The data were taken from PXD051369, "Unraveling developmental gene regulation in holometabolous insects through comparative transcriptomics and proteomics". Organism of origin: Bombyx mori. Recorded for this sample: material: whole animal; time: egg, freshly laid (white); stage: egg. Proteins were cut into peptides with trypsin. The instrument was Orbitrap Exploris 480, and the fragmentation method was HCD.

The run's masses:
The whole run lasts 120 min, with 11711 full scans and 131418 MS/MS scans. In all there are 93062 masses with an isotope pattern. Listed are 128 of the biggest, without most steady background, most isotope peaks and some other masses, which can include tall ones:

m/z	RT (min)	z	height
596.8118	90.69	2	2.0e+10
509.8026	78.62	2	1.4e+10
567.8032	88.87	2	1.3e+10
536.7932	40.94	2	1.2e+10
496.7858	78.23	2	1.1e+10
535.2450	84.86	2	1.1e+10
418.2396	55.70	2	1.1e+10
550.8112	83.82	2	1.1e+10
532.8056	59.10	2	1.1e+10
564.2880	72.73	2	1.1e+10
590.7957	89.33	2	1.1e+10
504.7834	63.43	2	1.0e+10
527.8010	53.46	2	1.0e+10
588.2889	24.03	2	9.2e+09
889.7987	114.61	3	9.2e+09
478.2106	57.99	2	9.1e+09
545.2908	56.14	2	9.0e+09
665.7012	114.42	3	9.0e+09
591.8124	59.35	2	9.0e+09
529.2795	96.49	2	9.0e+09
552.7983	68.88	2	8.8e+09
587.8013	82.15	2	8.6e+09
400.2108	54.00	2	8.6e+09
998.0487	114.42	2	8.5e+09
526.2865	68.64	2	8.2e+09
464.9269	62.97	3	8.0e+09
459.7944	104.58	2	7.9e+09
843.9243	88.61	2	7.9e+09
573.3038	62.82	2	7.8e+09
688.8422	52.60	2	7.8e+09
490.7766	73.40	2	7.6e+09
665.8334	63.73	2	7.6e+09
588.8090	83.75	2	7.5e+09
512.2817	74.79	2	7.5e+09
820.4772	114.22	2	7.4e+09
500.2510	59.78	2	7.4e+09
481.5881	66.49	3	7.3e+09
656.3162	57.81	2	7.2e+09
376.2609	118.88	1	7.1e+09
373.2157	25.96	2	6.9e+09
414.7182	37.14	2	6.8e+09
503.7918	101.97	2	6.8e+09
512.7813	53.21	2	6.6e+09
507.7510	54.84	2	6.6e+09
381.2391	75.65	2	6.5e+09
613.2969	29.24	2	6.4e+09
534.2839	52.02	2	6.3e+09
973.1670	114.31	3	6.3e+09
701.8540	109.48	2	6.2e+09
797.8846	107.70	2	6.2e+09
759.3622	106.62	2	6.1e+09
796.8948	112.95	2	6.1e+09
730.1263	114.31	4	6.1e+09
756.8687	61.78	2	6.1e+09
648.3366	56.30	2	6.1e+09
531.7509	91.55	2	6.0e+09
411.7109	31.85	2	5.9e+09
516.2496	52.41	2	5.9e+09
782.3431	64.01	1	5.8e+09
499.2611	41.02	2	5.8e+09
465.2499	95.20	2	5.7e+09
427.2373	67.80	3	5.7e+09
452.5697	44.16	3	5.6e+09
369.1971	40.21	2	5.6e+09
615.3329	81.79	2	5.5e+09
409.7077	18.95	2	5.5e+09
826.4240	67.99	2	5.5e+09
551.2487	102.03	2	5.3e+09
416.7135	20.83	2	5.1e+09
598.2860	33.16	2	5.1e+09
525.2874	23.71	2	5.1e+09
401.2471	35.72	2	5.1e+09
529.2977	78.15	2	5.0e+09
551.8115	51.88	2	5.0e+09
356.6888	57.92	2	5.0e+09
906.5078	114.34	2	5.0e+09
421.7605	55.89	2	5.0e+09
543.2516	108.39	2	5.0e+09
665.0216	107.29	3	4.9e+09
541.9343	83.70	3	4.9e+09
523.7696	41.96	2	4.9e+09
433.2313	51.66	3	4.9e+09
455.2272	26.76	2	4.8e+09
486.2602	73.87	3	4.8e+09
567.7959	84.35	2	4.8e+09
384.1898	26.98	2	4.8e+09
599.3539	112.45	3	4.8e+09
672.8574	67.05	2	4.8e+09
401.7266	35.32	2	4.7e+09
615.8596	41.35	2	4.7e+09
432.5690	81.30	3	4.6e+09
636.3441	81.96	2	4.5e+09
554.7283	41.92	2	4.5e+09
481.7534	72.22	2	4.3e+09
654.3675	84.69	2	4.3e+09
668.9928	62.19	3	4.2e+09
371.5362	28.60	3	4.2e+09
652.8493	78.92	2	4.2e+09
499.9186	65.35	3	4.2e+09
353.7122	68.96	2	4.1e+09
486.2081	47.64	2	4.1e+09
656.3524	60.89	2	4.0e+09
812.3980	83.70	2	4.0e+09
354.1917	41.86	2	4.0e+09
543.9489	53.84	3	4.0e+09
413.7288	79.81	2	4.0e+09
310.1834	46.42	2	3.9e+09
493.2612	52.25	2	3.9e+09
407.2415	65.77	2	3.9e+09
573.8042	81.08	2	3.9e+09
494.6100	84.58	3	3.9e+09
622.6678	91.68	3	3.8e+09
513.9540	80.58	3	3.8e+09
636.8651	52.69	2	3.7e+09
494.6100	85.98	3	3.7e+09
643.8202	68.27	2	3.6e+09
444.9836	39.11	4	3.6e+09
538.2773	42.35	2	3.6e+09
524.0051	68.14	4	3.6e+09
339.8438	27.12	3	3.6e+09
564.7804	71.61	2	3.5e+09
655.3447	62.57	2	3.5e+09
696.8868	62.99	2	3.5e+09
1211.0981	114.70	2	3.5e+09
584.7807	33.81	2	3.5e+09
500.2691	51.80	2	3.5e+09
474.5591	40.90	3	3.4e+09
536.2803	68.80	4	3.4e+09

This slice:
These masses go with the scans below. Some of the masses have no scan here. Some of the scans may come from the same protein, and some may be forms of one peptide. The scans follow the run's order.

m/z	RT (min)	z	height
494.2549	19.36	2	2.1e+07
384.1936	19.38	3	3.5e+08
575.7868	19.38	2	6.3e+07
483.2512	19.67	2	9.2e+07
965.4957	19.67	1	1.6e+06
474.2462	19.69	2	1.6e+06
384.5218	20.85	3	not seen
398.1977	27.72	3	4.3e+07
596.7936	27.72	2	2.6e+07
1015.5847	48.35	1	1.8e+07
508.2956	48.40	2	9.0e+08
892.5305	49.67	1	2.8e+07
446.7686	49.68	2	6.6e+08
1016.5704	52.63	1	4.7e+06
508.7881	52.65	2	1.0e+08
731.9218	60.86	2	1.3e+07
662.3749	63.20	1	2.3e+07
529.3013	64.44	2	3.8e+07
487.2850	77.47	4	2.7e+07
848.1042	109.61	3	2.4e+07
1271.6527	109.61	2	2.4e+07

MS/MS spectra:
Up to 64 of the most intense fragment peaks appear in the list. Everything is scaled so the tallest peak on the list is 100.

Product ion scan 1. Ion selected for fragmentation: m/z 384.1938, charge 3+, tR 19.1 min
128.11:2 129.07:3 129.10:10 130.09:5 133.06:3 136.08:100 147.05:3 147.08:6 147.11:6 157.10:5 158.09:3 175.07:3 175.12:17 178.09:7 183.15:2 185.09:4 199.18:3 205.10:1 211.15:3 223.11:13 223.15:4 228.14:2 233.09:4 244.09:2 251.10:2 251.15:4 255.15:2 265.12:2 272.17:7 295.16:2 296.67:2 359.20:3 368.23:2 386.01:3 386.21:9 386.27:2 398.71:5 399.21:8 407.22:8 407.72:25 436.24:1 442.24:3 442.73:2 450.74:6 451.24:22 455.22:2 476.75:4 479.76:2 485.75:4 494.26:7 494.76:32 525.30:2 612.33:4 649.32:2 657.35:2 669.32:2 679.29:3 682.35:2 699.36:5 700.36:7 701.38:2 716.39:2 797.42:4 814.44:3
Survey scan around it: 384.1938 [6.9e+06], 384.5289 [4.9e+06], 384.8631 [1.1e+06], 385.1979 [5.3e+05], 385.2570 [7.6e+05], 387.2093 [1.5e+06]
Proposed peptide: YSSPSSNRPR
Posterior probability: 99%
Runners-up: none found
Peak assignments:
128.11 2 none
129.07 3 none
129.10 10 none
130.09 5 none
133.06 3 none
136.08 100 immonium Y
147.05 3 none
147.08 6 internal SS-CO
147.11 6 none
157.10 5 internal SP-CO
158.09 3 y1-NH3
175.07 3 internal SS
175.12 17 y1
178.09 7 none
183.15 2 none
185.09 4 internal SP
199.18 3 none
205.10 1 none
211.15 3 none
223.11 13 a2
223.15 4 none
228.14 2 none
233.09 4 b2-H2O
244.09 2 none
251.10 2 b2
251.15 4 none
255.15 2 y2-NH3
265.12 2 none
272.17 7 y2
295.16 2 none
296.67 2 none
359.20 3 none
368.23 2 none
386.01 3 none
386.21 9 none
386.27 2 none
398.71 5 y7-NH3++
399.21 8 none
407.22 8 y7++
407.72 25 none
436.24 1 none
442.24 3 none
442.73 2 none
450.74 6 y8++
451.24 22 none
455.22 2 none
476.75 4 none
479.76 2 none
485.75 4 none
494.26 7 y9++
494.76 32 none
525.30 2 y4-NH3
612.33 4 y5-NH3
649.32 2 none
657.35 2 none
669.32 2 none
679.29 3 none
682.35 2 none
699.36 5 y6-NH3
700.36 7 none
701.38 2 none
716.39 2 y6
797.42 4 none
814.44 3 none

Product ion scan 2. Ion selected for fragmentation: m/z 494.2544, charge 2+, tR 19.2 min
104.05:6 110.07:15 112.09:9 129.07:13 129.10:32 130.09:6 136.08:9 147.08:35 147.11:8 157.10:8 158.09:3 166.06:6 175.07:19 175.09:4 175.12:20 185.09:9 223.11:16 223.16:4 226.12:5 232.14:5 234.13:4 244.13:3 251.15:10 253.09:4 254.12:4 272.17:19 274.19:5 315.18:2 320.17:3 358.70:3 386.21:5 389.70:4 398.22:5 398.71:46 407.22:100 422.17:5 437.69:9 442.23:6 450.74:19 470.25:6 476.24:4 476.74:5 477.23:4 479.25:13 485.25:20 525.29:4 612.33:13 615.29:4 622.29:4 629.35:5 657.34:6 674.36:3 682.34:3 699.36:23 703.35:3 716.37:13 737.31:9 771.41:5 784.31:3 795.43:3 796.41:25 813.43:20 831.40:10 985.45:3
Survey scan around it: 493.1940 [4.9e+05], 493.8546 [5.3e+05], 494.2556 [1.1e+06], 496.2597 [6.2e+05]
Relative to scan 1, this peptide measures about 163.07 Da lighter. The two peak together, so the shorter may have broken off the longer in the ion source. Shared peaks include scan 1's y1, y2, y7++ and y8++.
Proposed peptide: SSPSSNRPR
Posterior probability: 99%
Runners-up: none found
Peak assignments:
104.05 6 none
110.07 15 none
112.09 9 immonium R-NH3
129.07 13 none
129.10 32 none
130.09 6 none
136.08 9 none
147.08 35 a2
147.11 8 none
157.10 8 internal SP-CO
158.09 3 y1-NH3
166.06 6 none
175.07 19 b2
175.09 4 none
175.12 20 y1
185.09 9 internal SP
223.11 16 none
223.16 4 none
226.12 5 none
232.14 5 none
234.13 4 none
244.13 3 a3
251.15 10 none
253.09 4 none
254.12 4 b3-H2O
272.17 19 y2
274.19 5 none
315.18 2 y5++
320.17 3 none
358.70 3 y6++
386.21 5 none
389.70 4 none
398.22 5 y7-H2O++
398.71 46 y7-NH3++
407.22 100 y7++
422.17 5 none
437.69 9 none
442.23 6 y8-NH3++
450.74 19 y8++
470.25 6 none
476.24 4 none
476.74 5 none
477.23 4 none
479.25 13 none
485.25 20 precursor-H2O++
525.29 4 y4-NH3
612.33 13 y5-NH3
615.29 4 none
622.29 4 none
629.35 5 y5
657.34 6 none
674.36 3 none
682.34 3 none
699.36 23 y6-NH3
703.35 3 none
716.37 13 none
737.31 9 none
771.41 5 none
784.31 3 none
795.43 3 y7-H2O
796.41 25 y7-NH3
813.43 20 y7
831.40 10 none
985.45 3 none

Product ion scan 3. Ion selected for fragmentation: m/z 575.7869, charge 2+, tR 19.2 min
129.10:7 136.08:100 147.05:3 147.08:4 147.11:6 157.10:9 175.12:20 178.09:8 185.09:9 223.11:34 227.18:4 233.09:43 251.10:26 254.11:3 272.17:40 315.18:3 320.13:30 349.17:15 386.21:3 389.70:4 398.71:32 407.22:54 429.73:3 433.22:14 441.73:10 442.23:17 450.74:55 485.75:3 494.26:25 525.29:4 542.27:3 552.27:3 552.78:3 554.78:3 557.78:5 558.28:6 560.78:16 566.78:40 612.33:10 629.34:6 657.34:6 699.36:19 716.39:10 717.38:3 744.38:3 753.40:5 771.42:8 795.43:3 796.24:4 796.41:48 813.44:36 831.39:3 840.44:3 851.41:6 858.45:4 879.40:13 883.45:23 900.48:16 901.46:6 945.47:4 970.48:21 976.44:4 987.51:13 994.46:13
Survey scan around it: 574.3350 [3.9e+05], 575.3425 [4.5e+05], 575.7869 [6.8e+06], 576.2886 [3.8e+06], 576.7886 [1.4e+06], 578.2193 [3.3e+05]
The same neutral mass as scan 1, in a different charge state and at about the same time. The peaks in common include scan 1's b2, y1, y2, y6, y7++, y8++ and y9++.
Proposed peptide: YSSPSSNRPR
Posterior probability: 99%
Runners-up: none found
Peak assignments:
129.10 7 none
136.08 100 immonium Y
147.05 3 none
147.08 4 none
147.11 6 none
157.10 9 internal SP-CO
175.12 20 y1
178.09 8 none
185.09 9 internal SP
223.11 34 a2
227.18 4 none
233.09 43 b2-H2O
251.10 26 b2
254.11 3 none
272.17 40 y2
315.18 3 y5++
320.13 30 b3-H2O
349.17 15 none
386.21 3 none
389.70 4 none
398.71 32 y7-NH3++
407.22 54 y7++
429.73 3 none
433.22 14 none
441.73 10 y8-H2O++
442.23 17 y8-NH3++
450.74 55 y8++
485.75 3 y9-NH3++
494.26 25 y9++
525.29 4 y4-NH3
542.27 3 internal PSSNR
552.27 3 none
552.78 3 none
554.78 3 none
557.78 5 none
558.28 6 none
560.78 16 none
566.78 40 precursor-H2O++
612.33 10 y5-NH3
629.34 6 none
657.34 6 none
699.36 19 y6-NH3
716.39 10 y6
717.38 3 none
744.38 3 none
753.40 5 none
771.42 8 none
795.43 3 y7-H2O
796.24 4 none
796.41 48 y7-NH3
813.44 36 y7
831.39 3 none
840.44 3 none
851.41 6 a8
858.45 4 none
879.40 13 b8
883.45 23 y8-NH3
900.48 16 y8
901.46 6 none
945.47 4 none
970.48 21 y9-NH3
976.44 4 none
987.51 13 y9
994.46 13 none

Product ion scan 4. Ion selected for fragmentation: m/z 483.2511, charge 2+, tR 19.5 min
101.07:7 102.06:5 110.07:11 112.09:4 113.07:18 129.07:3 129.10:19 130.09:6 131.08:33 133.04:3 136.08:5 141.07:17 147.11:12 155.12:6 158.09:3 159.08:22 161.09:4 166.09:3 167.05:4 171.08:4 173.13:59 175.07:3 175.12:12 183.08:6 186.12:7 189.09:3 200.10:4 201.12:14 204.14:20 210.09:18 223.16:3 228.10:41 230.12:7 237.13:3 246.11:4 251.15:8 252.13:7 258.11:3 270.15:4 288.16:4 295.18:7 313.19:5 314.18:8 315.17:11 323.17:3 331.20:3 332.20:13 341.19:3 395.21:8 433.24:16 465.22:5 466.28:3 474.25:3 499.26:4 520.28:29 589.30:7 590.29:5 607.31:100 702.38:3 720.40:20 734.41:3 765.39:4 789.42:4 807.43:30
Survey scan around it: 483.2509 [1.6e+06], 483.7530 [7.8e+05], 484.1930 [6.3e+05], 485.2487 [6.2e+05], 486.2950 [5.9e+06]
Proposed peptide: GTSLSSTQGK
Posterior probability: 99%
Runners-up: none found
Peak assignments:
101.07 7 immonium Q
102.06 5 none
110.07 11 none
112.09 4 none
113.07 18 none
129.07 3 none
129.10 19 y1-H2O
130.09 6 y1-NH3
131.08 33 a2
133.04 3 none
136.08 5 none
141.07 17 b2-H2O
147.11 12 y1
155.12 6 none
158.09 3 none
159.08 22 b2
161.09 4 internal TS-CO
166.09 3 none
167.05 4 none
171.08 4 internal TS-H2O
173.13 59 internal SL-CO
175.07 3 internal SS
175.12 12 none
183.08 6 none
186.12 7 y2-H2O
189.09 3 internal TS
200.10 4 none
201.12 14 internal SL
204.14 20 y2
210.09 18 none
223.16 3 none
228.10 41 b3-H2O
230.12 7 internal TQ
237.13 3 none
246.11 4 b3
251.15 8 none
252.13 7 none
258.11 3 none
270.15 4 internal SLS-H2O
288.16 4 internal SLS
295.18 7 none
313.19 5 none
314.18 8 y3-H2O
315.17 11 y3-NH3
323.17 3 none
331.20 3 none
332.20 13 y3
341.19 3 b4-H2O
395.21 8 y8-H2O++
433.24 16 y4
465.22 5 none
466.28 3 none
474.25 3 none
499.26 4 none
520.28 29 y5
589.30 7 y6-H2O
590.29 5 y6-NH3
607.31 100 y6
702.38 3 y7-H2O
720.40 20 y7
734.41 3 none
765.39 4 none
789.42 4 y8-H2O
807.43 30 y8

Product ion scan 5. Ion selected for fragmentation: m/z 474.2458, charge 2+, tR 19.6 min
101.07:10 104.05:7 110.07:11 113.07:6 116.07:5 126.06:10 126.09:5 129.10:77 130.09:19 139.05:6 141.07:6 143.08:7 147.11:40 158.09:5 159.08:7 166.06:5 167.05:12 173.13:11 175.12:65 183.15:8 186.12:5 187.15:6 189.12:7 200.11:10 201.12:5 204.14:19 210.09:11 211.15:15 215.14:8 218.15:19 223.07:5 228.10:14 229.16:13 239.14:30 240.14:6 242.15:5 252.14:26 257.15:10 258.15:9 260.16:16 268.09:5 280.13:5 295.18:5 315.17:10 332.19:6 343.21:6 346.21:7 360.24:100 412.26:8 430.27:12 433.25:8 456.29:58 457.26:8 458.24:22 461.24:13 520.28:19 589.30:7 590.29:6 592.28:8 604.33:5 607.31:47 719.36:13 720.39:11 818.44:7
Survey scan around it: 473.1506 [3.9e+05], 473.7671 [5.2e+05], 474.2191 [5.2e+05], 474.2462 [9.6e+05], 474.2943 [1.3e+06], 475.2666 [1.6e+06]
Relative to scan 4, this peptide measures about 18.01 Da lighter. Recurring here: scan 4's b2, y1, y2, y3, y4, y5 and y6. Moved by the same mass: that scan's b3 to 228.10.
Proposed peptide: GTS[Dehydrated]LSSTQGK
Posterior probability: 70%
Runners-up: GT[Dehydrated]SLSSTQGK - 20%
The doubt is over which residue is modified.
Peak assignments (first sequence):
101.07 10 immonium Q
104.05 7 none
110.07 11 none
113.07 6 none
116.07 5 none
126.06 10 none
126.09 5 none
129.10 77 y1-H2O
130.09 19 y1-NH3
139.05 6 none
141.07 6 b2-H2O
143.08 7 none
147.11 40 y1
158.09 5 none
159.08 7 b2
166.06 5 none
167.05 12 none
173.13 11 none
175.12 65 none
183.15 8 none
186.12 5 y2-H2O
187.15 6 none
189.12 7 none
200.11 10 a3
201.12 5 none
204.14 19 y2
210.09 11 b3-H2O
211.15 15 none
215.14 8 none
218.15 19 none
223.07 5 none
228.10 14 b3
229.16 13 none
239.14 30 none
240.14 6 none
242.15 5 none
252.14 26 none
257.15 10 none
258.15 9 none
260.16 16 none
268.09 5 none
280.13 5 none
295.18 5 none
315.17 10 y3-NH3
332.19 6 y3
343.21 6 none
346.21 7 none
360.24 100 none
412.26 8 none
430.27 12 none
433.25 8 y4
456.29 58 none
457.26 8 none
458.24 22 none
461.24 13 none
520.28 19 y5
589.30 7 y6-H2O
590.29 6 y6-NH3
592.28 8 none
604.33 5 none
607.31 47 y6
719.36 13 none
720.39 11 none
818.44 7 none

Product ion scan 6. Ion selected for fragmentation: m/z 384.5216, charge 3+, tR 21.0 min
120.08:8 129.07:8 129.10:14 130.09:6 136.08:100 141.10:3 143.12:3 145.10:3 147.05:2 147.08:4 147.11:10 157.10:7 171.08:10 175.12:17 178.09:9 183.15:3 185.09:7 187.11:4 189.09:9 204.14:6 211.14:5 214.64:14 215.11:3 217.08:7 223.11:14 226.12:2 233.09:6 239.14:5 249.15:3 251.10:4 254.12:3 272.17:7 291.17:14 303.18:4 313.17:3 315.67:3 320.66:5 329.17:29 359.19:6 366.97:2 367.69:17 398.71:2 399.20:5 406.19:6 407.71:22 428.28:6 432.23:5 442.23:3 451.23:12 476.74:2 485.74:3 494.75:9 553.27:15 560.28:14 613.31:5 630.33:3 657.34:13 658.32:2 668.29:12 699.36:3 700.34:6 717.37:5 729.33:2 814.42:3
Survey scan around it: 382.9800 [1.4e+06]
Against scan 1, this peptide measures about 0.98 Da heavier. Recurring here: that scan's b2, y1 and y2. Shifted by that mass, divided by the ion's charge: that scan's y6 to 717.37, y7++ to 407.71, y8++ to 451.23, y9++ to 494.75.
Proposed peptide: YSSPSSN[Deamidated]RPR
Posterior probability: 99%
Runners-up: none found
Peak assignments:
120.08 8 none
129.07 8 none
129.10 14 none
130.09 6 none
136.08 100 immonium Y
141.10 3 none
143.12 3 none
145.10 3 none
147.05 2 none
147.08 4 none
147.11 10 none
157.10 7 internal SP-CO
171.08 10 none
175.12 17 y1
178.09 9 none
183.15 3 none
185.09 7 internal SP
187.11 4 none
189.09 9 none
204.14 6 none
211.14 5 none
214.64 14 y3++
215.11 3 none
217.08 7 none
223.11 14 a2
226.12 2 none
233.09 6 b2-H2O
239.14 5 none
249.15 3 none
251.10 4 b2
254.12 3 none
272.17 7 y2
291.17 14 none
303.18 4 none
313.17 3 none
315.67 3 y5++
320.66 5 none
329.17 29 none
359.19 6 y6++
366.97 2 none
367.69 17 none
398.71 2 y7-H2O++
399.20 5 y7-NH3++
406.19 6 none
407.71 22 y7++
428.28 6 y3
432.23 5 none
442.23 3 y8-H2O++
451.23 12 y8++
476.74 2 none
485.74 3 y9-H2O++
494.75 9 y9++
553.27 15 none
560.28 14 none
613.31 5 y5-NH3
630.33 3 y5
657.34 13 none
658.32 2 none
668.29 12 none
699.36 3 y6-H2O
700.34 6 y6-NH3
717.37 5 y6
729.33 2 none
814.42 3 y7

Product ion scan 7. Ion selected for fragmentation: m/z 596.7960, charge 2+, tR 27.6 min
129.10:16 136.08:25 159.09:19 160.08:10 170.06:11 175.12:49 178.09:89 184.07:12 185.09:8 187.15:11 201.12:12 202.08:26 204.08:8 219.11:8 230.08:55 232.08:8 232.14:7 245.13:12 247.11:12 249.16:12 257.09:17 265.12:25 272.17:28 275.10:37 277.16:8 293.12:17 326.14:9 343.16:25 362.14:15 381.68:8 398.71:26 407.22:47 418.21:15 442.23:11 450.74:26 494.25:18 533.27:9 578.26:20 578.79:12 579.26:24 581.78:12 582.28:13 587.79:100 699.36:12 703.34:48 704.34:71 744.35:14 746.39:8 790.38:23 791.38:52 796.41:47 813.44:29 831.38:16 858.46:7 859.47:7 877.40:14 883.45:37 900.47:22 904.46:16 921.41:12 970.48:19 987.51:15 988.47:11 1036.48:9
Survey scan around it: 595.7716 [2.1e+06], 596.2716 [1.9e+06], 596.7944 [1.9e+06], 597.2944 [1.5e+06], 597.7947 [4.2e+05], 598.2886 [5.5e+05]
Compared with scan 1, this peptide measures about 42.02 Da heavier. Shared peaks include that scan's y1, y2, y7++, y8++ and y9++. Moved by the same mass: scan 1's b2 to 293.12.
Proposed peptide: [Acetyl]-YSSPSSNRPR
Posterior probability: 90%
Runners-up: none found
Peak assignments:
129.10 16 none
136.08 25 immonium Y
159.09 19 none
160.08 10 none
170.06 11 none
175.12 49 y1
178.09 89 a1
184.07 12 internal SN-H2O
185.09 8 internal SP
187.15 11 none
201.12 12 none
202.08 26 internal SN
204.08 8 none
219.11 8 none
230.08 55 none
232.08 8 none
232.14 7 none
245.13 12 none
247.11 12 none
249.16 12 none
257.09 17 none
265.12 25 a2
272.17 28 y2
275.10 37 b2-H2O
277.16 8 none
293.12 17 b2
326.14 9 none
343.16 25 none
362.14 15 b3-H2O
381.68 8 none
398.71 26 y7-NH3++
407.22 47 y7++
418.21 15 none
442.23 11 y8-NH3++
450.74 26 y8++
494.25 18 y9++
533.27 9 none
578.26 20 none
578.79 12 none
579.26 24 none
581.78 12 none
582.28 13 none
587.79 100 precursor-H2O++
699.36 12 y6-NH3
703.34 48 none
704.34 71 none
744.35 14 none
746.39 8 none
790.38 23 none
791.38 52 none
796.41 47 y7-NH3
813.44 29 y7
831.38 16 none
858.46 7 none
859.47 7 none
877.40 14 none
883.45 37 y8-NH3
900.47 22 y8
904.46 16 none
921.41 12 b8
970.48 19 y9-NH3
987.51 15 y9
988.47 11 none
1036.48 9 none

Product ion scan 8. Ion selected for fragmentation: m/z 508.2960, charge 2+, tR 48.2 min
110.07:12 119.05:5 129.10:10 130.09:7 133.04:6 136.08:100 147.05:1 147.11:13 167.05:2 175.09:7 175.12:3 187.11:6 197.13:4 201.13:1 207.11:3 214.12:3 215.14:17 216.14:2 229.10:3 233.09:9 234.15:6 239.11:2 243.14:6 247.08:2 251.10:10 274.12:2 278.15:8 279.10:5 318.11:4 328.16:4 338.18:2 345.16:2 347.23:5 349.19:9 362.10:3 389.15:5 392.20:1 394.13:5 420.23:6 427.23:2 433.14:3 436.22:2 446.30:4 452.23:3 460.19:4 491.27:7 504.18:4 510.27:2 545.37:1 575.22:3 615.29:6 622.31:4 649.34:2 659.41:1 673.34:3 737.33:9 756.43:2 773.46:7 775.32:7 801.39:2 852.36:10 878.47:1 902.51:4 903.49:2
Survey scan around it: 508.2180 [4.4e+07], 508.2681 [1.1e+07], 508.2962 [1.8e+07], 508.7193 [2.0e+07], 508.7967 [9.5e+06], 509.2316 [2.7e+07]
Proposed peptide: LENNVVLSK
Posterior probability: 99%
Runners-up: none found
Peak assignments:
110.07 12 none
119.05 5 none
129.10 10 y1-H2O
130.09 7 y1-NH3
133.04 6 none
136.08 100 none
147.05 1 none
147.11 13 y1
167.05 2 none
175.09 7 none
175.12 3 none
187.11 6 none
197.13 4 none
201.13 1 none
207.11 3 none
214.12 3 none
215.14 17 a2
216.14 2 none
229.10 3 none
233.09 9 none
234.15 6 y2
239.11 2 none
243.14 6 b2
247.08 2 none
251.10 10 none
274.12 2 none
278.15 8 none
279.10 5 none
318.11 4 none
328.16 4 none
338.18 2 none
345.16 2 none
347.23 5 y3
349.19 9 none
362.10 3 none
389.15 5 none
392.20 1 none
394.13 5 none
420.23 6 none
427.23 2 none
433.14 3 none
436.22 2 none
446.30 4 y4
452.23 3 none
460.19 4 none
491.27 7 none
504.18 4 none
510.27 2 none
545.37 1 y5
575.22 3 none
615.29 6 none
622.31 4 none
649.34 2 none
659.41 1 y6
673.34 3 none
737.33 9 none
756.43 2 y7-NH3
773.46 7 y7
775.32 7 none
801.39 2 none
852.36 10 none
878.47 1 none
902.51 4 y8
903.49 2 none
Likely co-fragmented peptide: YDDMAAAMK, 2+, precursor 508.22. Ions: y2 278.15, b2 279.10, y3 349.19, b3 394.13, y4 420.23, y5 491.27, y6 622.31, y7 737.33, y8 852.36

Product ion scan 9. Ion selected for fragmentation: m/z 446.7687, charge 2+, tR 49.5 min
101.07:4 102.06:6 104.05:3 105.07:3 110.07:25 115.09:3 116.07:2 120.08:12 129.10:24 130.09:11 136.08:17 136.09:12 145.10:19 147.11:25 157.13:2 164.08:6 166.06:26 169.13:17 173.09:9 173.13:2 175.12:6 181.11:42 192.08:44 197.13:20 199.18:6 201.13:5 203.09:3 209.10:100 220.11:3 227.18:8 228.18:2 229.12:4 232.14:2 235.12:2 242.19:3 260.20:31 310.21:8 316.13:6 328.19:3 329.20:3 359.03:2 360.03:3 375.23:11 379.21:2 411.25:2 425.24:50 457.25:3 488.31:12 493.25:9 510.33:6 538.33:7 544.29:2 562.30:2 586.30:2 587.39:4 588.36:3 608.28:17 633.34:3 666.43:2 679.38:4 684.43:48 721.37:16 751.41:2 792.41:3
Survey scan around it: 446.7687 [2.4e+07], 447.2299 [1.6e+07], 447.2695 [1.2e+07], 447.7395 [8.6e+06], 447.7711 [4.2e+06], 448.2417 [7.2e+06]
Proposed peptide: AHPVLDLK
Posterior probability: 99%
Runners-up: none found
Peak assignments:
101.07 4 none
102.06 6 none
104.05 3 none
105.07 3 none
110.07 25 immonium H
115.09 3 none
116.07 2 none
120.08 12 none
129.10 24 y1-H2O
130.09 11 y1-NH3
136.08 17 none
136.09 12 none
145.10 19 none
147.11 25 y1
157.13 2 none
164.08 6 none
166.06 26 none
169.13 17 internal PV-CO
173.09 9 none
173.13 2 none
175.12 6 none
181.11 42 a2
192.08 44 none
197.13 20 internal PV
199.18 6 none
201.13 5 internal LD-CO
203.09 3 none
209.10 100 b2
220.11 3 none
227.18 8 none
228.18 2 none
229.12 4 internal LD
232.14 2 none
235.12 2 internal HP
242.19 3 y2-H2O
260.20 31 y2
310.21 8 internal PVL
316.13 6 none
328.19 3 internal VLD
329.20 3 none
359.03 2 none
360.03 3 none
375.23 11 y3
379.21 2 none
411.25 2 y7++
425.24 50 internal PVLD
457.25 3 none
488.31 12 y4
493.25 9 none
510.33 6 none
538.33 7 internal PVLDL
544.29 2 none
562.30 2 none
586.30 2 none
587.39 4 y5
588.36 3 none
608.28 17 none
633.34 3 b6
666.43 2 y6-H2O
679.38 4 none
684.43 48 y6
721.37 16 none
751.41 2 none
792.41 3 none
Likely co-fragmented peptide: TAIDNFGR, 2+, precursor 447.23. Ions: b2 173.09, y1 175.12, y2 232.14, y3 379.21, y4 493.25, y5 608.28, y6 721.37, y7 792.41

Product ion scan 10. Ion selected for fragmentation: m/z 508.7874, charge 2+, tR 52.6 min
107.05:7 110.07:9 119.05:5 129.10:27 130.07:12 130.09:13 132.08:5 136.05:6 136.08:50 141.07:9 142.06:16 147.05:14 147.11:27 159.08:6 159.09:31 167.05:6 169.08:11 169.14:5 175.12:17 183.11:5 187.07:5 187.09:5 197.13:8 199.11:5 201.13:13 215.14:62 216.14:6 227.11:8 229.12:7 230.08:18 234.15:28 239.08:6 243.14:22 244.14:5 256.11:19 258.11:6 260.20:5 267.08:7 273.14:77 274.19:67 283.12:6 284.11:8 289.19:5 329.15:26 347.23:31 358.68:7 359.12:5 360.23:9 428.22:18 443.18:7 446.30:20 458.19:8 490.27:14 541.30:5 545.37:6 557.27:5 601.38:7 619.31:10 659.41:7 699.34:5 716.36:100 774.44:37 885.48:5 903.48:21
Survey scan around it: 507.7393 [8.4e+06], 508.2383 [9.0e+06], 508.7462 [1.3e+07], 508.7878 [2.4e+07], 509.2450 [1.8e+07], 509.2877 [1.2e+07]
Against scan 8, the neutral mass is about 0.98 Da heavier. Shared peaks include scan 8's b2, y1, y2, y3, y4, y5 and y6. Moved by the same mass: scan 8's y7 to 774.44, y8 to 903.48.
Proposed peptide: LEN[Deamidated]NVVLSK
Posterior probability: 90%
Runners-up: LENN[Deamidated]VVLSK - 5%
The doubt is over which residue is modified.
Peak assignments (first sequence):
107.05 7 none
110.07 9 none
119.05 5 none
129.10 27 y1-H2O
130.07 12 none
130.09 13 y1-NH3
132.08 5 none
136.05 6 none
136.08 50 none
141.07 9 none
142.06 16 none
147.05 14 none
147.11 27 y1
159.08 6 none
159.09 31 none
167.05 6 none
169.08 11 none
169.14 5 none
175.12 17 none
183.11 5 none
187.07 5 none
187.09 5 none
197.13 8 none
199.11 5 none
201.13 13 none
215.14 62 a2
216.14 6 none
227.11 8 none
229.12 7 none
230.08 18 none
234.15 28 y2
239.08 6 none
243.14 22 b2
244.14 5 none
256.11 19 none
258.11 6 none
260.20 5 none
267.08 7 none
273.14 77 none
274.19 67 none
283.12 6 none
284.11 8 none
289.19 5 none
329.15 26 internal N[Deamidated]NV
347.23 31 y3
358.68 7 none
359.12 5 internal EN[Deamidated]N
360.23 9 none
428.22 18 internal N[Deamidated]NVV
443.18 7 none
446.30 20 y4
458.19 8 internal EN[Deamidated]NV
490.27 14 none
541.30 5 none
545.37 6 y5
557.27 5 none
601.38 7 none
619.31 10 none
659.41 7 y6
699.34 5 none
716.36 100 none
774.44 37 y7
885.48 5 y8-H2O
903.48 21 y8

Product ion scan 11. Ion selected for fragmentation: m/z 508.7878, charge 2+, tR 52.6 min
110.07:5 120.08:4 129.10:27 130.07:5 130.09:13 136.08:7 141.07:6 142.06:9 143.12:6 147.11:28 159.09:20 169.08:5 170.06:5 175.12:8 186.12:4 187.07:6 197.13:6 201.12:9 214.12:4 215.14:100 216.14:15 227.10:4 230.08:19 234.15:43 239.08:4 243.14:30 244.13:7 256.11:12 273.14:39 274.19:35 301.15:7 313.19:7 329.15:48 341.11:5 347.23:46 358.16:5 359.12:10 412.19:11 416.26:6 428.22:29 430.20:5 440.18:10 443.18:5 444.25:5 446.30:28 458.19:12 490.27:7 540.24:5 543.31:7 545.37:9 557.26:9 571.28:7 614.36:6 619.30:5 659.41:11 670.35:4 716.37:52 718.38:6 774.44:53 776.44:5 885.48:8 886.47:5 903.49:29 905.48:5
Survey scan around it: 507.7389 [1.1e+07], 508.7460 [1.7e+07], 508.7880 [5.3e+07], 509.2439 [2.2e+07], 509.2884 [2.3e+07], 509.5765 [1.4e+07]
Same precursor as scan 10 and at about the same time. The peaks in common include that scan's y1, y2, y3, y4, y5, y6, y7 and y8.
Proposed peptide: LEN[Deamidated]NVVLSK
Posterior probability: 98%
Runners-up: none found
Peak assignments:
110.07 5 none
120.08 4 none
129.10 27 y1-H2O
130.07 5 none
130.09 13 y1-NH3
136.08 7 none
141.07 6 none
142.06 9 none
143.12 6 none
147.11 28 y1
159.09 20 none
169.08 5 none
170.06 5 none
175.12 8 none
186.12 4 internal NV-CO
187.07 6 none
197.13 6 none
201.12 9 internal LS
214.12 4 internal NV
215.14 100 a2
216.14 15 none
227.10 4 none
230.08 19 internal N[Deamidated]N
234.15 43 y2
239.08 4 none
243.14 30 b2
244.13 7 none
256.11 12 none
273.14 39 none
274.19 35 none
301.15 7 none
313.19 7 internal NVV
329.15 48 internal N[Deamidated]NV
341.11 5 internal EN[Deamidated]N-H2O
347.23 46 y3
358.16 5 b3
359.12 10 internal EN[Deamidated]N
412.19 11 none
416.26 6 none
428.22 29 internal N[Deamidated]NVV
430.20 5 none
440.18 10 none
443.18 5 none
444.25 5 none
446.30 28 y4
458.19 12 internal EN[Deamidated]NV
490.27 7 none
540.24 5 none
543.31 7 none
545.37 9 y5
557.26 9 none
571.28 7 b5
614.36 6 none
619.30 5 none
659.41 11 y6
670.35 4 b6
716.37 52 none
718.38 6 none
774.44 53 y7
776.44 5 none
885.48 8 y8-H2O
886.47 5 y8-NH3
903.49 29 y8
905.48 5 none

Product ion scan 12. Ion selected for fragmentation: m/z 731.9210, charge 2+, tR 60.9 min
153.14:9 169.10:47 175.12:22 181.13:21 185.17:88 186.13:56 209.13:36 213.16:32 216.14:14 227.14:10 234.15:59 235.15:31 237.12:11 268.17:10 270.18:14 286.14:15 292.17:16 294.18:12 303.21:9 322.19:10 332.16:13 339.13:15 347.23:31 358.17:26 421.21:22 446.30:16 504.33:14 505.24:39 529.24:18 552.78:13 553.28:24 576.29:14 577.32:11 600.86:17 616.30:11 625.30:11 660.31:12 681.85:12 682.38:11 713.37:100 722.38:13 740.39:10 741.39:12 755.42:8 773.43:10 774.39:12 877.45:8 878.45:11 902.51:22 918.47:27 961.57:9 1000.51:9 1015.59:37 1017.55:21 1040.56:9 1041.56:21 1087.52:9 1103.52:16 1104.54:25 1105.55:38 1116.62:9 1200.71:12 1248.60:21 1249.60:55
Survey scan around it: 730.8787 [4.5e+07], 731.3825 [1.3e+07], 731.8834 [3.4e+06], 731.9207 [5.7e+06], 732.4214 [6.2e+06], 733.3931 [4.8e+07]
Proposed peptide: unidentified

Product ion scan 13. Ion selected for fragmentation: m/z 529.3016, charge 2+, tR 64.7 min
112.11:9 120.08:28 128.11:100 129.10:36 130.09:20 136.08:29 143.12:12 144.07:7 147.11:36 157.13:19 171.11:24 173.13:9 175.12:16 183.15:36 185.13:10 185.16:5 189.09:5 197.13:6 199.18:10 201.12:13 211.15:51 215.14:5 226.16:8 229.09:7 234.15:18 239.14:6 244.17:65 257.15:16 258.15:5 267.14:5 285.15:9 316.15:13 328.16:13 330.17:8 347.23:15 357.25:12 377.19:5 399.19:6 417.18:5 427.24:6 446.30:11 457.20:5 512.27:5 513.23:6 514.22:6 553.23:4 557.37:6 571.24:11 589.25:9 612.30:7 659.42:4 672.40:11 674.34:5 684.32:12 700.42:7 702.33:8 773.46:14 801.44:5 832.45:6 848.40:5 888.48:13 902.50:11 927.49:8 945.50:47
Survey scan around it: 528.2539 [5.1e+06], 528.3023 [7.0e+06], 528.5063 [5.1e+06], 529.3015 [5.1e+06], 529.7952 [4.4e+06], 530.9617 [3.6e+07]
Relative to scan 8, the neutral mass is about 42.01 Da heavier. The peaks in common include scan 8's y1, y2, y3, y4, y6, y7 and y8. Shifted by that mass: that scan's b2 to 285.15.
Proposed peptide: [Acetyl]-LENNVVLSK
Posterior probability: 90%
Runners-up: none found
Peak assignments:
112.11 9 none
120.08 28 none
128.11 100 a1
129.10 36 y1-H2O
130.09 20 y1-NH3
136.08 29 none
143.12 12 none
144.07 7 none
147.11 36 y1
157.13 19 none
171.11 24 none
173.13 9 none
175.12 16 none
183.15 36 none
185.13 10 none
185.16 5 none
189.09 5 none
197.13 6 none
199.18 10 none
201.12 13 none
211.15 51 none
215.14 5 y4-NH3++
226.16 8 none
229.09 7 none
234.15 18 y2
239.14 6 none
244.17 65 none
257.15 16 a2
258.15 5 none
267.14 5 b2-H2O
285.15 9 b2
316.15 13 none
328.16 13 internal NNV
330.17 8 none
347.23 15 y3
357.25 12 none
377.19 5 none
399.19 6 b3
417.18 5 none
427.24 6 none
446.30 11 y4
457.20 5 internal ENNV
512.27 5 none
513.23 6 b4
514.22 6 none
553.23 4 none
557.37 6 none
571.24 11 none
589.25 9 none
612.30 7 b5
659.42 4 y6
672.40 11 none
674.34 5 none
684.32 12 none
700.42 7 none
702.33 8 none
773.46 14 y7
801.44 5 none
832.45 6 none
848.40 5 none
888.48 13 none
902.50 11 y8
927.49 8 none
945.50 47 none

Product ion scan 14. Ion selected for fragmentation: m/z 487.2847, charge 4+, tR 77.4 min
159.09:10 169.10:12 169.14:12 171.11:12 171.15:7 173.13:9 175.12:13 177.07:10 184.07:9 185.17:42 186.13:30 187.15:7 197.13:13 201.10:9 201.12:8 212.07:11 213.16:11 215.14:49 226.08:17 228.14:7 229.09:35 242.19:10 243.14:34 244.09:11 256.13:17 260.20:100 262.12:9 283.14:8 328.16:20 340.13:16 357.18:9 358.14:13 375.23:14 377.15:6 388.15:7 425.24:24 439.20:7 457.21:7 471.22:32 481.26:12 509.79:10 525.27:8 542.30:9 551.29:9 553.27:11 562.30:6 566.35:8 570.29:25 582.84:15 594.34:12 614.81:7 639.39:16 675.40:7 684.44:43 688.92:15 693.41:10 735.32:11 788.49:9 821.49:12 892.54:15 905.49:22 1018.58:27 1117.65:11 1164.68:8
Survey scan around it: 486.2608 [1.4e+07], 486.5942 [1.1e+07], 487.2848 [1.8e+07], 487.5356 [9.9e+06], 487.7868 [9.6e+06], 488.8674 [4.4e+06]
Relative to scan 9, this peptide measures about 1053.59 Da heavier. The peaks in common include scan 9's y2, y3 and y6.
Proposed peptide: LENNVVLSK[Carbamidomethyl]AHPVLDLK
Posterior probability: 75%
Runners-up: anything else - 25%
Peak assignments:
159.09 10 none
169.10 12 none
169.14 12 none
171.11 12 none
171.15 7 none
173.13 9 none
175.12 13 none
177.07 10 none
184.07 9 none
185.17 42 none
186.13 30 none
187.15 7 none
197.13 13 none
201.10 9 none
201.12 8 none
212.07 11 none
213.16 11 none
215.14 49 a2
226.08 17 none
228.14 7 none
229.09 35 none
242.19 10 y2-H2O
243.14 34 b2
244.09 11 none
256.13 17 none
260.20 100 y2
262.12 9 none
283.14 8 none
328.16 20 internal NNV
340.13 16 internal ENN-H2O
357.18 9 b3
358.14 13 internal ENN
375.23 14 y3
377.15 6 none
388.15 7 none
425.24 24 internal PVLD
439.20 7 none
457.21 7 internal ENNV
471.22 32 b4
481.26 12 internal SK[Carbamidomethyl]AH
509.79 10 none
525.27 8 none
542.30 9 a5
551.29 9 none
553.27 11 b5-NH3
562.30 6 none
566.35 8 none
570.29 25 b5
582.84 15 y10++
594.34 12 none
614.81 7 none
639.39 16 y11++
675.40 7 none
684.44 43 y6
688.92 15 y12++
693.41 10 none
735.32 11 none
788.49 9 none
821.49 12 y7
892.54 15 y8
905.49 22 none
1018.58 27 none
1117.65 11 none
1164.68 8 y10

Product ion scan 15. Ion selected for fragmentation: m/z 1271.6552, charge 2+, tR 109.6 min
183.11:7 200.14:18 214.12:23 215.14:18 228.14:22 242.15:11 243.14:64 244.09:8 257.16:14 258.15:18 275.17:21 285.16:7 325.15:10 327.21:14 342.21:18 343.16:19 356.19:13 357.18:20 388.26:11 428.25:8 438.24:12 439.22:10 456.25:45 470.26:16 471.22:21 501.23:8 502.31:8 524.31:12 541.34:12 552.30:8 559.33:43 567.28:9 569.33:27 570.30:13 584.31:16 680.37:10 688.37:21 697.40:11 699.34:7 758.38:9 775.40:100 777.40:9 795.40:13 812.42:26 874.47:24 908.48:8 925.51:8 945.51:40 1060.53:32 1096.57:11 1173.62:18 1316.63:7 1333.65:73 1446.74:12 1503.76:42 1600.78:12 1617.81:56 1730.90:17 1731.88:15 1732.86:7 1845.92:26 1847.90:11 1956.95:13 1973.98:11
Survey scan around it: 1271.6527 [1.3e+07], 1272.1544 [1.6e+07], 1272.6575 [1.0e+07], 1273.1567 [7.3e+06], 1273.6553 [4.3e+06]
Proposed peptide: IEVNLQDINGIC[Carbamidomethyl]LDAVSEGNIQK
Posterior probability: 99%
Runners-up: none found
Peak assignments:
183.11 7 none
200.14 18 internal NL-CO
214.12 23 internal VN
215.14 18 a2
228.14 22 internal NL
242.15 11 internal LQ
243.14 64 b2
244.09 8 internal QD
257.16 14 y2-H2O
258.15 18 y2-NH3
275.17 21 y2
285.16 7 internal ING
325.15 10 internal EVN-H2O
327.21 14 internal VNL
342.21 18 b3
343.16 19 internal EVN
356.19 13 internal NLQ
357.18 20 internal LQD
388.26 11 y3
428.25 8 a4
438.24 12 b4-H2O
439.22 10 b4-NH3
456.25 45 b4
470.26 16 internal LQDI
471.22 21 none
501.23 8 none
502.31 8 y4
524.31 12 none
541.34 12 a5
552.30 8 b5-NH3
559.33 43 y5
567.28 9 none
569.33 27 b5
570.30 13 none
584.31 16 none
680.37 10 b6-NH3
688.37 21 y6
697.40 11 b6
699.34 7 none
758.38 9 y7-NH3
775.40 100 y7
777.40 9 none
795.40 13 b7-NH3
812.42 26 b7
874.47 24 y8
908.48 8 b8-NH3
925.51 8 b8
945.51 40 y9
1060.53 32 y10
1096.57 11 b10
1173.62 18 y11
1316.63 7 y12-NH3
1333.65 73 y12
1446.74 12 y13
1503.76 42 y14
1600.78 12 y15-NH3
1617.81 56 y15
1730.90 17 y16
1731.88 15 none
1732.86 7 none
1845.92 26 y17
1847.90 11 none
1956.95 13 y18-NH3
1973.98 11 y18

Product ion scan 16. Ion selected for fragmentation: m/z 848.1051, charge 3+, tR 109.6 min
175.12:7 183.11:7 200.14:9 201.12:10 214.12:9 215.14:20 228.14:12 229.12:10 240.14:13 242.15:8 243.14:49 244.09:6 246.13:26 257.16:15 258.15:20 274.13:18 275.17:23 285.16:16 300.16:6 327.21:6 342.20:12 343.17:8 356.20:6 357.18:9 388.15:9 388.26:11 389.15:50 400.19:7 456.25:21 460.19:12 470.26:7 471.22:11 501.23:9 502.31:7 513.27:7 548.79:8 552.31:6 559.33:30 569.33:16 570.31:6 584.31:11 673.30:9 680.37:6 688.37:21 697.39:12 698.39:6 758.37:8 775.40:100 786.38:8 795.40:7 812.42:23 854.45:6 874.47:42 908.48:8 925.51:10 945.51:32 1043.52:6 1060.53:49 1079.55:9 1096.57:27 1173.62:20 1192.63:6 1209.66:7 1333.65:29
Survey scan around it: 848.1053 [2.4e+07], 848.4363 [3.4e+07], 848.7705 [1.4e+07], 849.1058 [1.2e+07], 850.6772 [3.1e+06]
The same neutral mass as scan 15, at another charge and at about the same time. The peaks in common include scan 15's y3, y6, y7, y8, y9, y10, y11 and y12.
Proposed peptide: IEVNLQDINGIC[Carbamidomethyl]LDAVSEGNIQK
Posterior probability: 99%
Runners-up: none found
Peak assignments:
175.12 7 none
183.11 7 none
200.14 9 internal NL-CO
201.12 10 internal EV-CO
214.12 9 internal VN
215.14 20 a2
228.14 12 internal NL
229.12 10 internal EV
240.14 13 none
242.15 8 internal LQ
243.14 49 b2
244.09 6 internal QD
246.13 26 internal IC[Carbamidomethyl]-CO
257.16 15 y2-H2O
258.15 20 y2-NH3
274.13 18 internal IC[Carbamidomethyl]
275.17 23 y2
285.16 16 internal ING
300.16 6 internal LDA
327.21 6 internal VNL
342.20 12 b3
343.17 8 internal EVN
356.20 6 internal NLQ
357.18 9 internal LQD
388.15 9 internal SEGN
388.26 11 y3
389.15 50 internal C[Carbamidomethyl]LD
400.19 7 internal DING
456.25 21 b4
460.19 12 internal C[Carbamidomethyl]LDA
470.26 7 internal LQDI
471.22 11 none
501.23 9 none
502.31 7 none
513.27 7 none
548.79 8 none
552.31 6 b5-NH3
559.33 30 none
569.33 16 b5
570.31 6 none
584.31 11 none
673.30 9 none
680.37 6 b6-NH3
688.37 21 y6
697.39 12 b6
698.39 6 none
758.37 8 y7-NH3
775.40 100 y7
786.38 8 none
795.40 7 b7-NH3
812.42 23 b7
854.45 6 none
874.47 42 y8
908.48 8 b8-NH3
925.51 10 b8
945.51 32 y9
1043.52 6 y10-NH3
1060.53 49 y10
1079.55 9 b10-NH3
1096.57 27 b10
1173.62 20 y11
1192.63 6 b11-NH3
1209.66 7 b11
1333.65 29 y12

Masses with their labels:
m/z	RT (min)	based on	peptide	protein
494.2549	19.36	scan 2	SSPSSNRPR	Apolipophorins (A0A8R2AKU9)
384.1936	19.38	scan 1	YSSPSSNRPR	Apolipophorins (A0A8R2AKU9)
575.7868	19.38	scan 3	YSSPSSNRPR	Apolipophorins (A0A8R2AKU9)
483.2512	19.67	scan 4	GTSLSSTQGK	Apolipophorins (A0A8R2AKU9)
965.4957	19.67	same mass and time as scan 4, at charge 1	GTSLSSTQGK	Apolipophorins (A0A8R2AKU9)
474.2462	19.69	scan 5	GTS[Dehydrated]LSSTQGK (site uncertain)	Apolipophorins (A0A8R2AKU9)
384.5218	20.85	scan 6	YSSPSSN[Deamidated]RPR	Apolipophorins (A0A8R2AKU9)
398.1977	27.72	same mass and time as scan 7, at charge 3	[Acetyl]-YSSPSSNRPR	Apolipophorins (A0A8R2AKU9)
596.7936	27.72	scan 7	[Acetyl]-YSSPSSNRPR	Apolipophorins (A0A8R2AKU9)
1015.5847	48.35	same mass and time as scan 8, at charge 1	LENNVVLSK	Apolipophorins (A0A8R2AKU9)
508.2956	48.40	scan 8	LENNVVLSK	Apolipophorins (A0A8R2AKU9)
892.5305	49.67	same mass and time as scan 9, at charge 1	AHPVLDLK	Apolipophorins (A0A8R2AKU9)
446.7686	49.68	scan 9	AHPVLDLK	Apolipophorins (A0A8R2AKU9)
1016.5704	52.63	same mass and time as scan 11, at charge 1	LEN[Deamidated]NVVLSK	Apolipophorins (A0A8R2AKU9)
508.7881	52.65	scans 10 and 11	LEN[Deamidated]NVVLSK	Apolipophorins (A0A8R2AKU9)
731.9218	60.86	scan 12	no label	-
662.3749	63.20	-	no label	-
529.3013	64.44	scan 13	[Acetyl]-LENNVVLSK	Apolipophorins (A0A8R2AKU9)
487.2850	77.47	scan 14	LENNVVLSK[Carbamidomethyl]AHPVLDLK (uncertain)	Apolipophorins (A0A8R2AKU9), if the peptide is right
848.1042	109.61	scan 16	IEVNLQDINGIC[Carbamidomethyl]LDAVSEGNIQK	Apolipophorins (A0A8R2AKU9)
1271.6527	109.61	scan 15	IEVNLQDINGIC[Carbamidomethyl]LDAVSEGNIQK	Apolipophorins (A0A8R2AKU9)

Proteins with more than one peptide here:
- Scans 1, 2, 3, 4, 5, 6, 7, 8, 9, 10, 11, 13, 15 and 16: 6 peptides of Apolipophorins (A0A8R2AKU9). These scans cover residues 1868-1894 and 1900-1932 of its 3314 residues. Scan 14 may belong here too.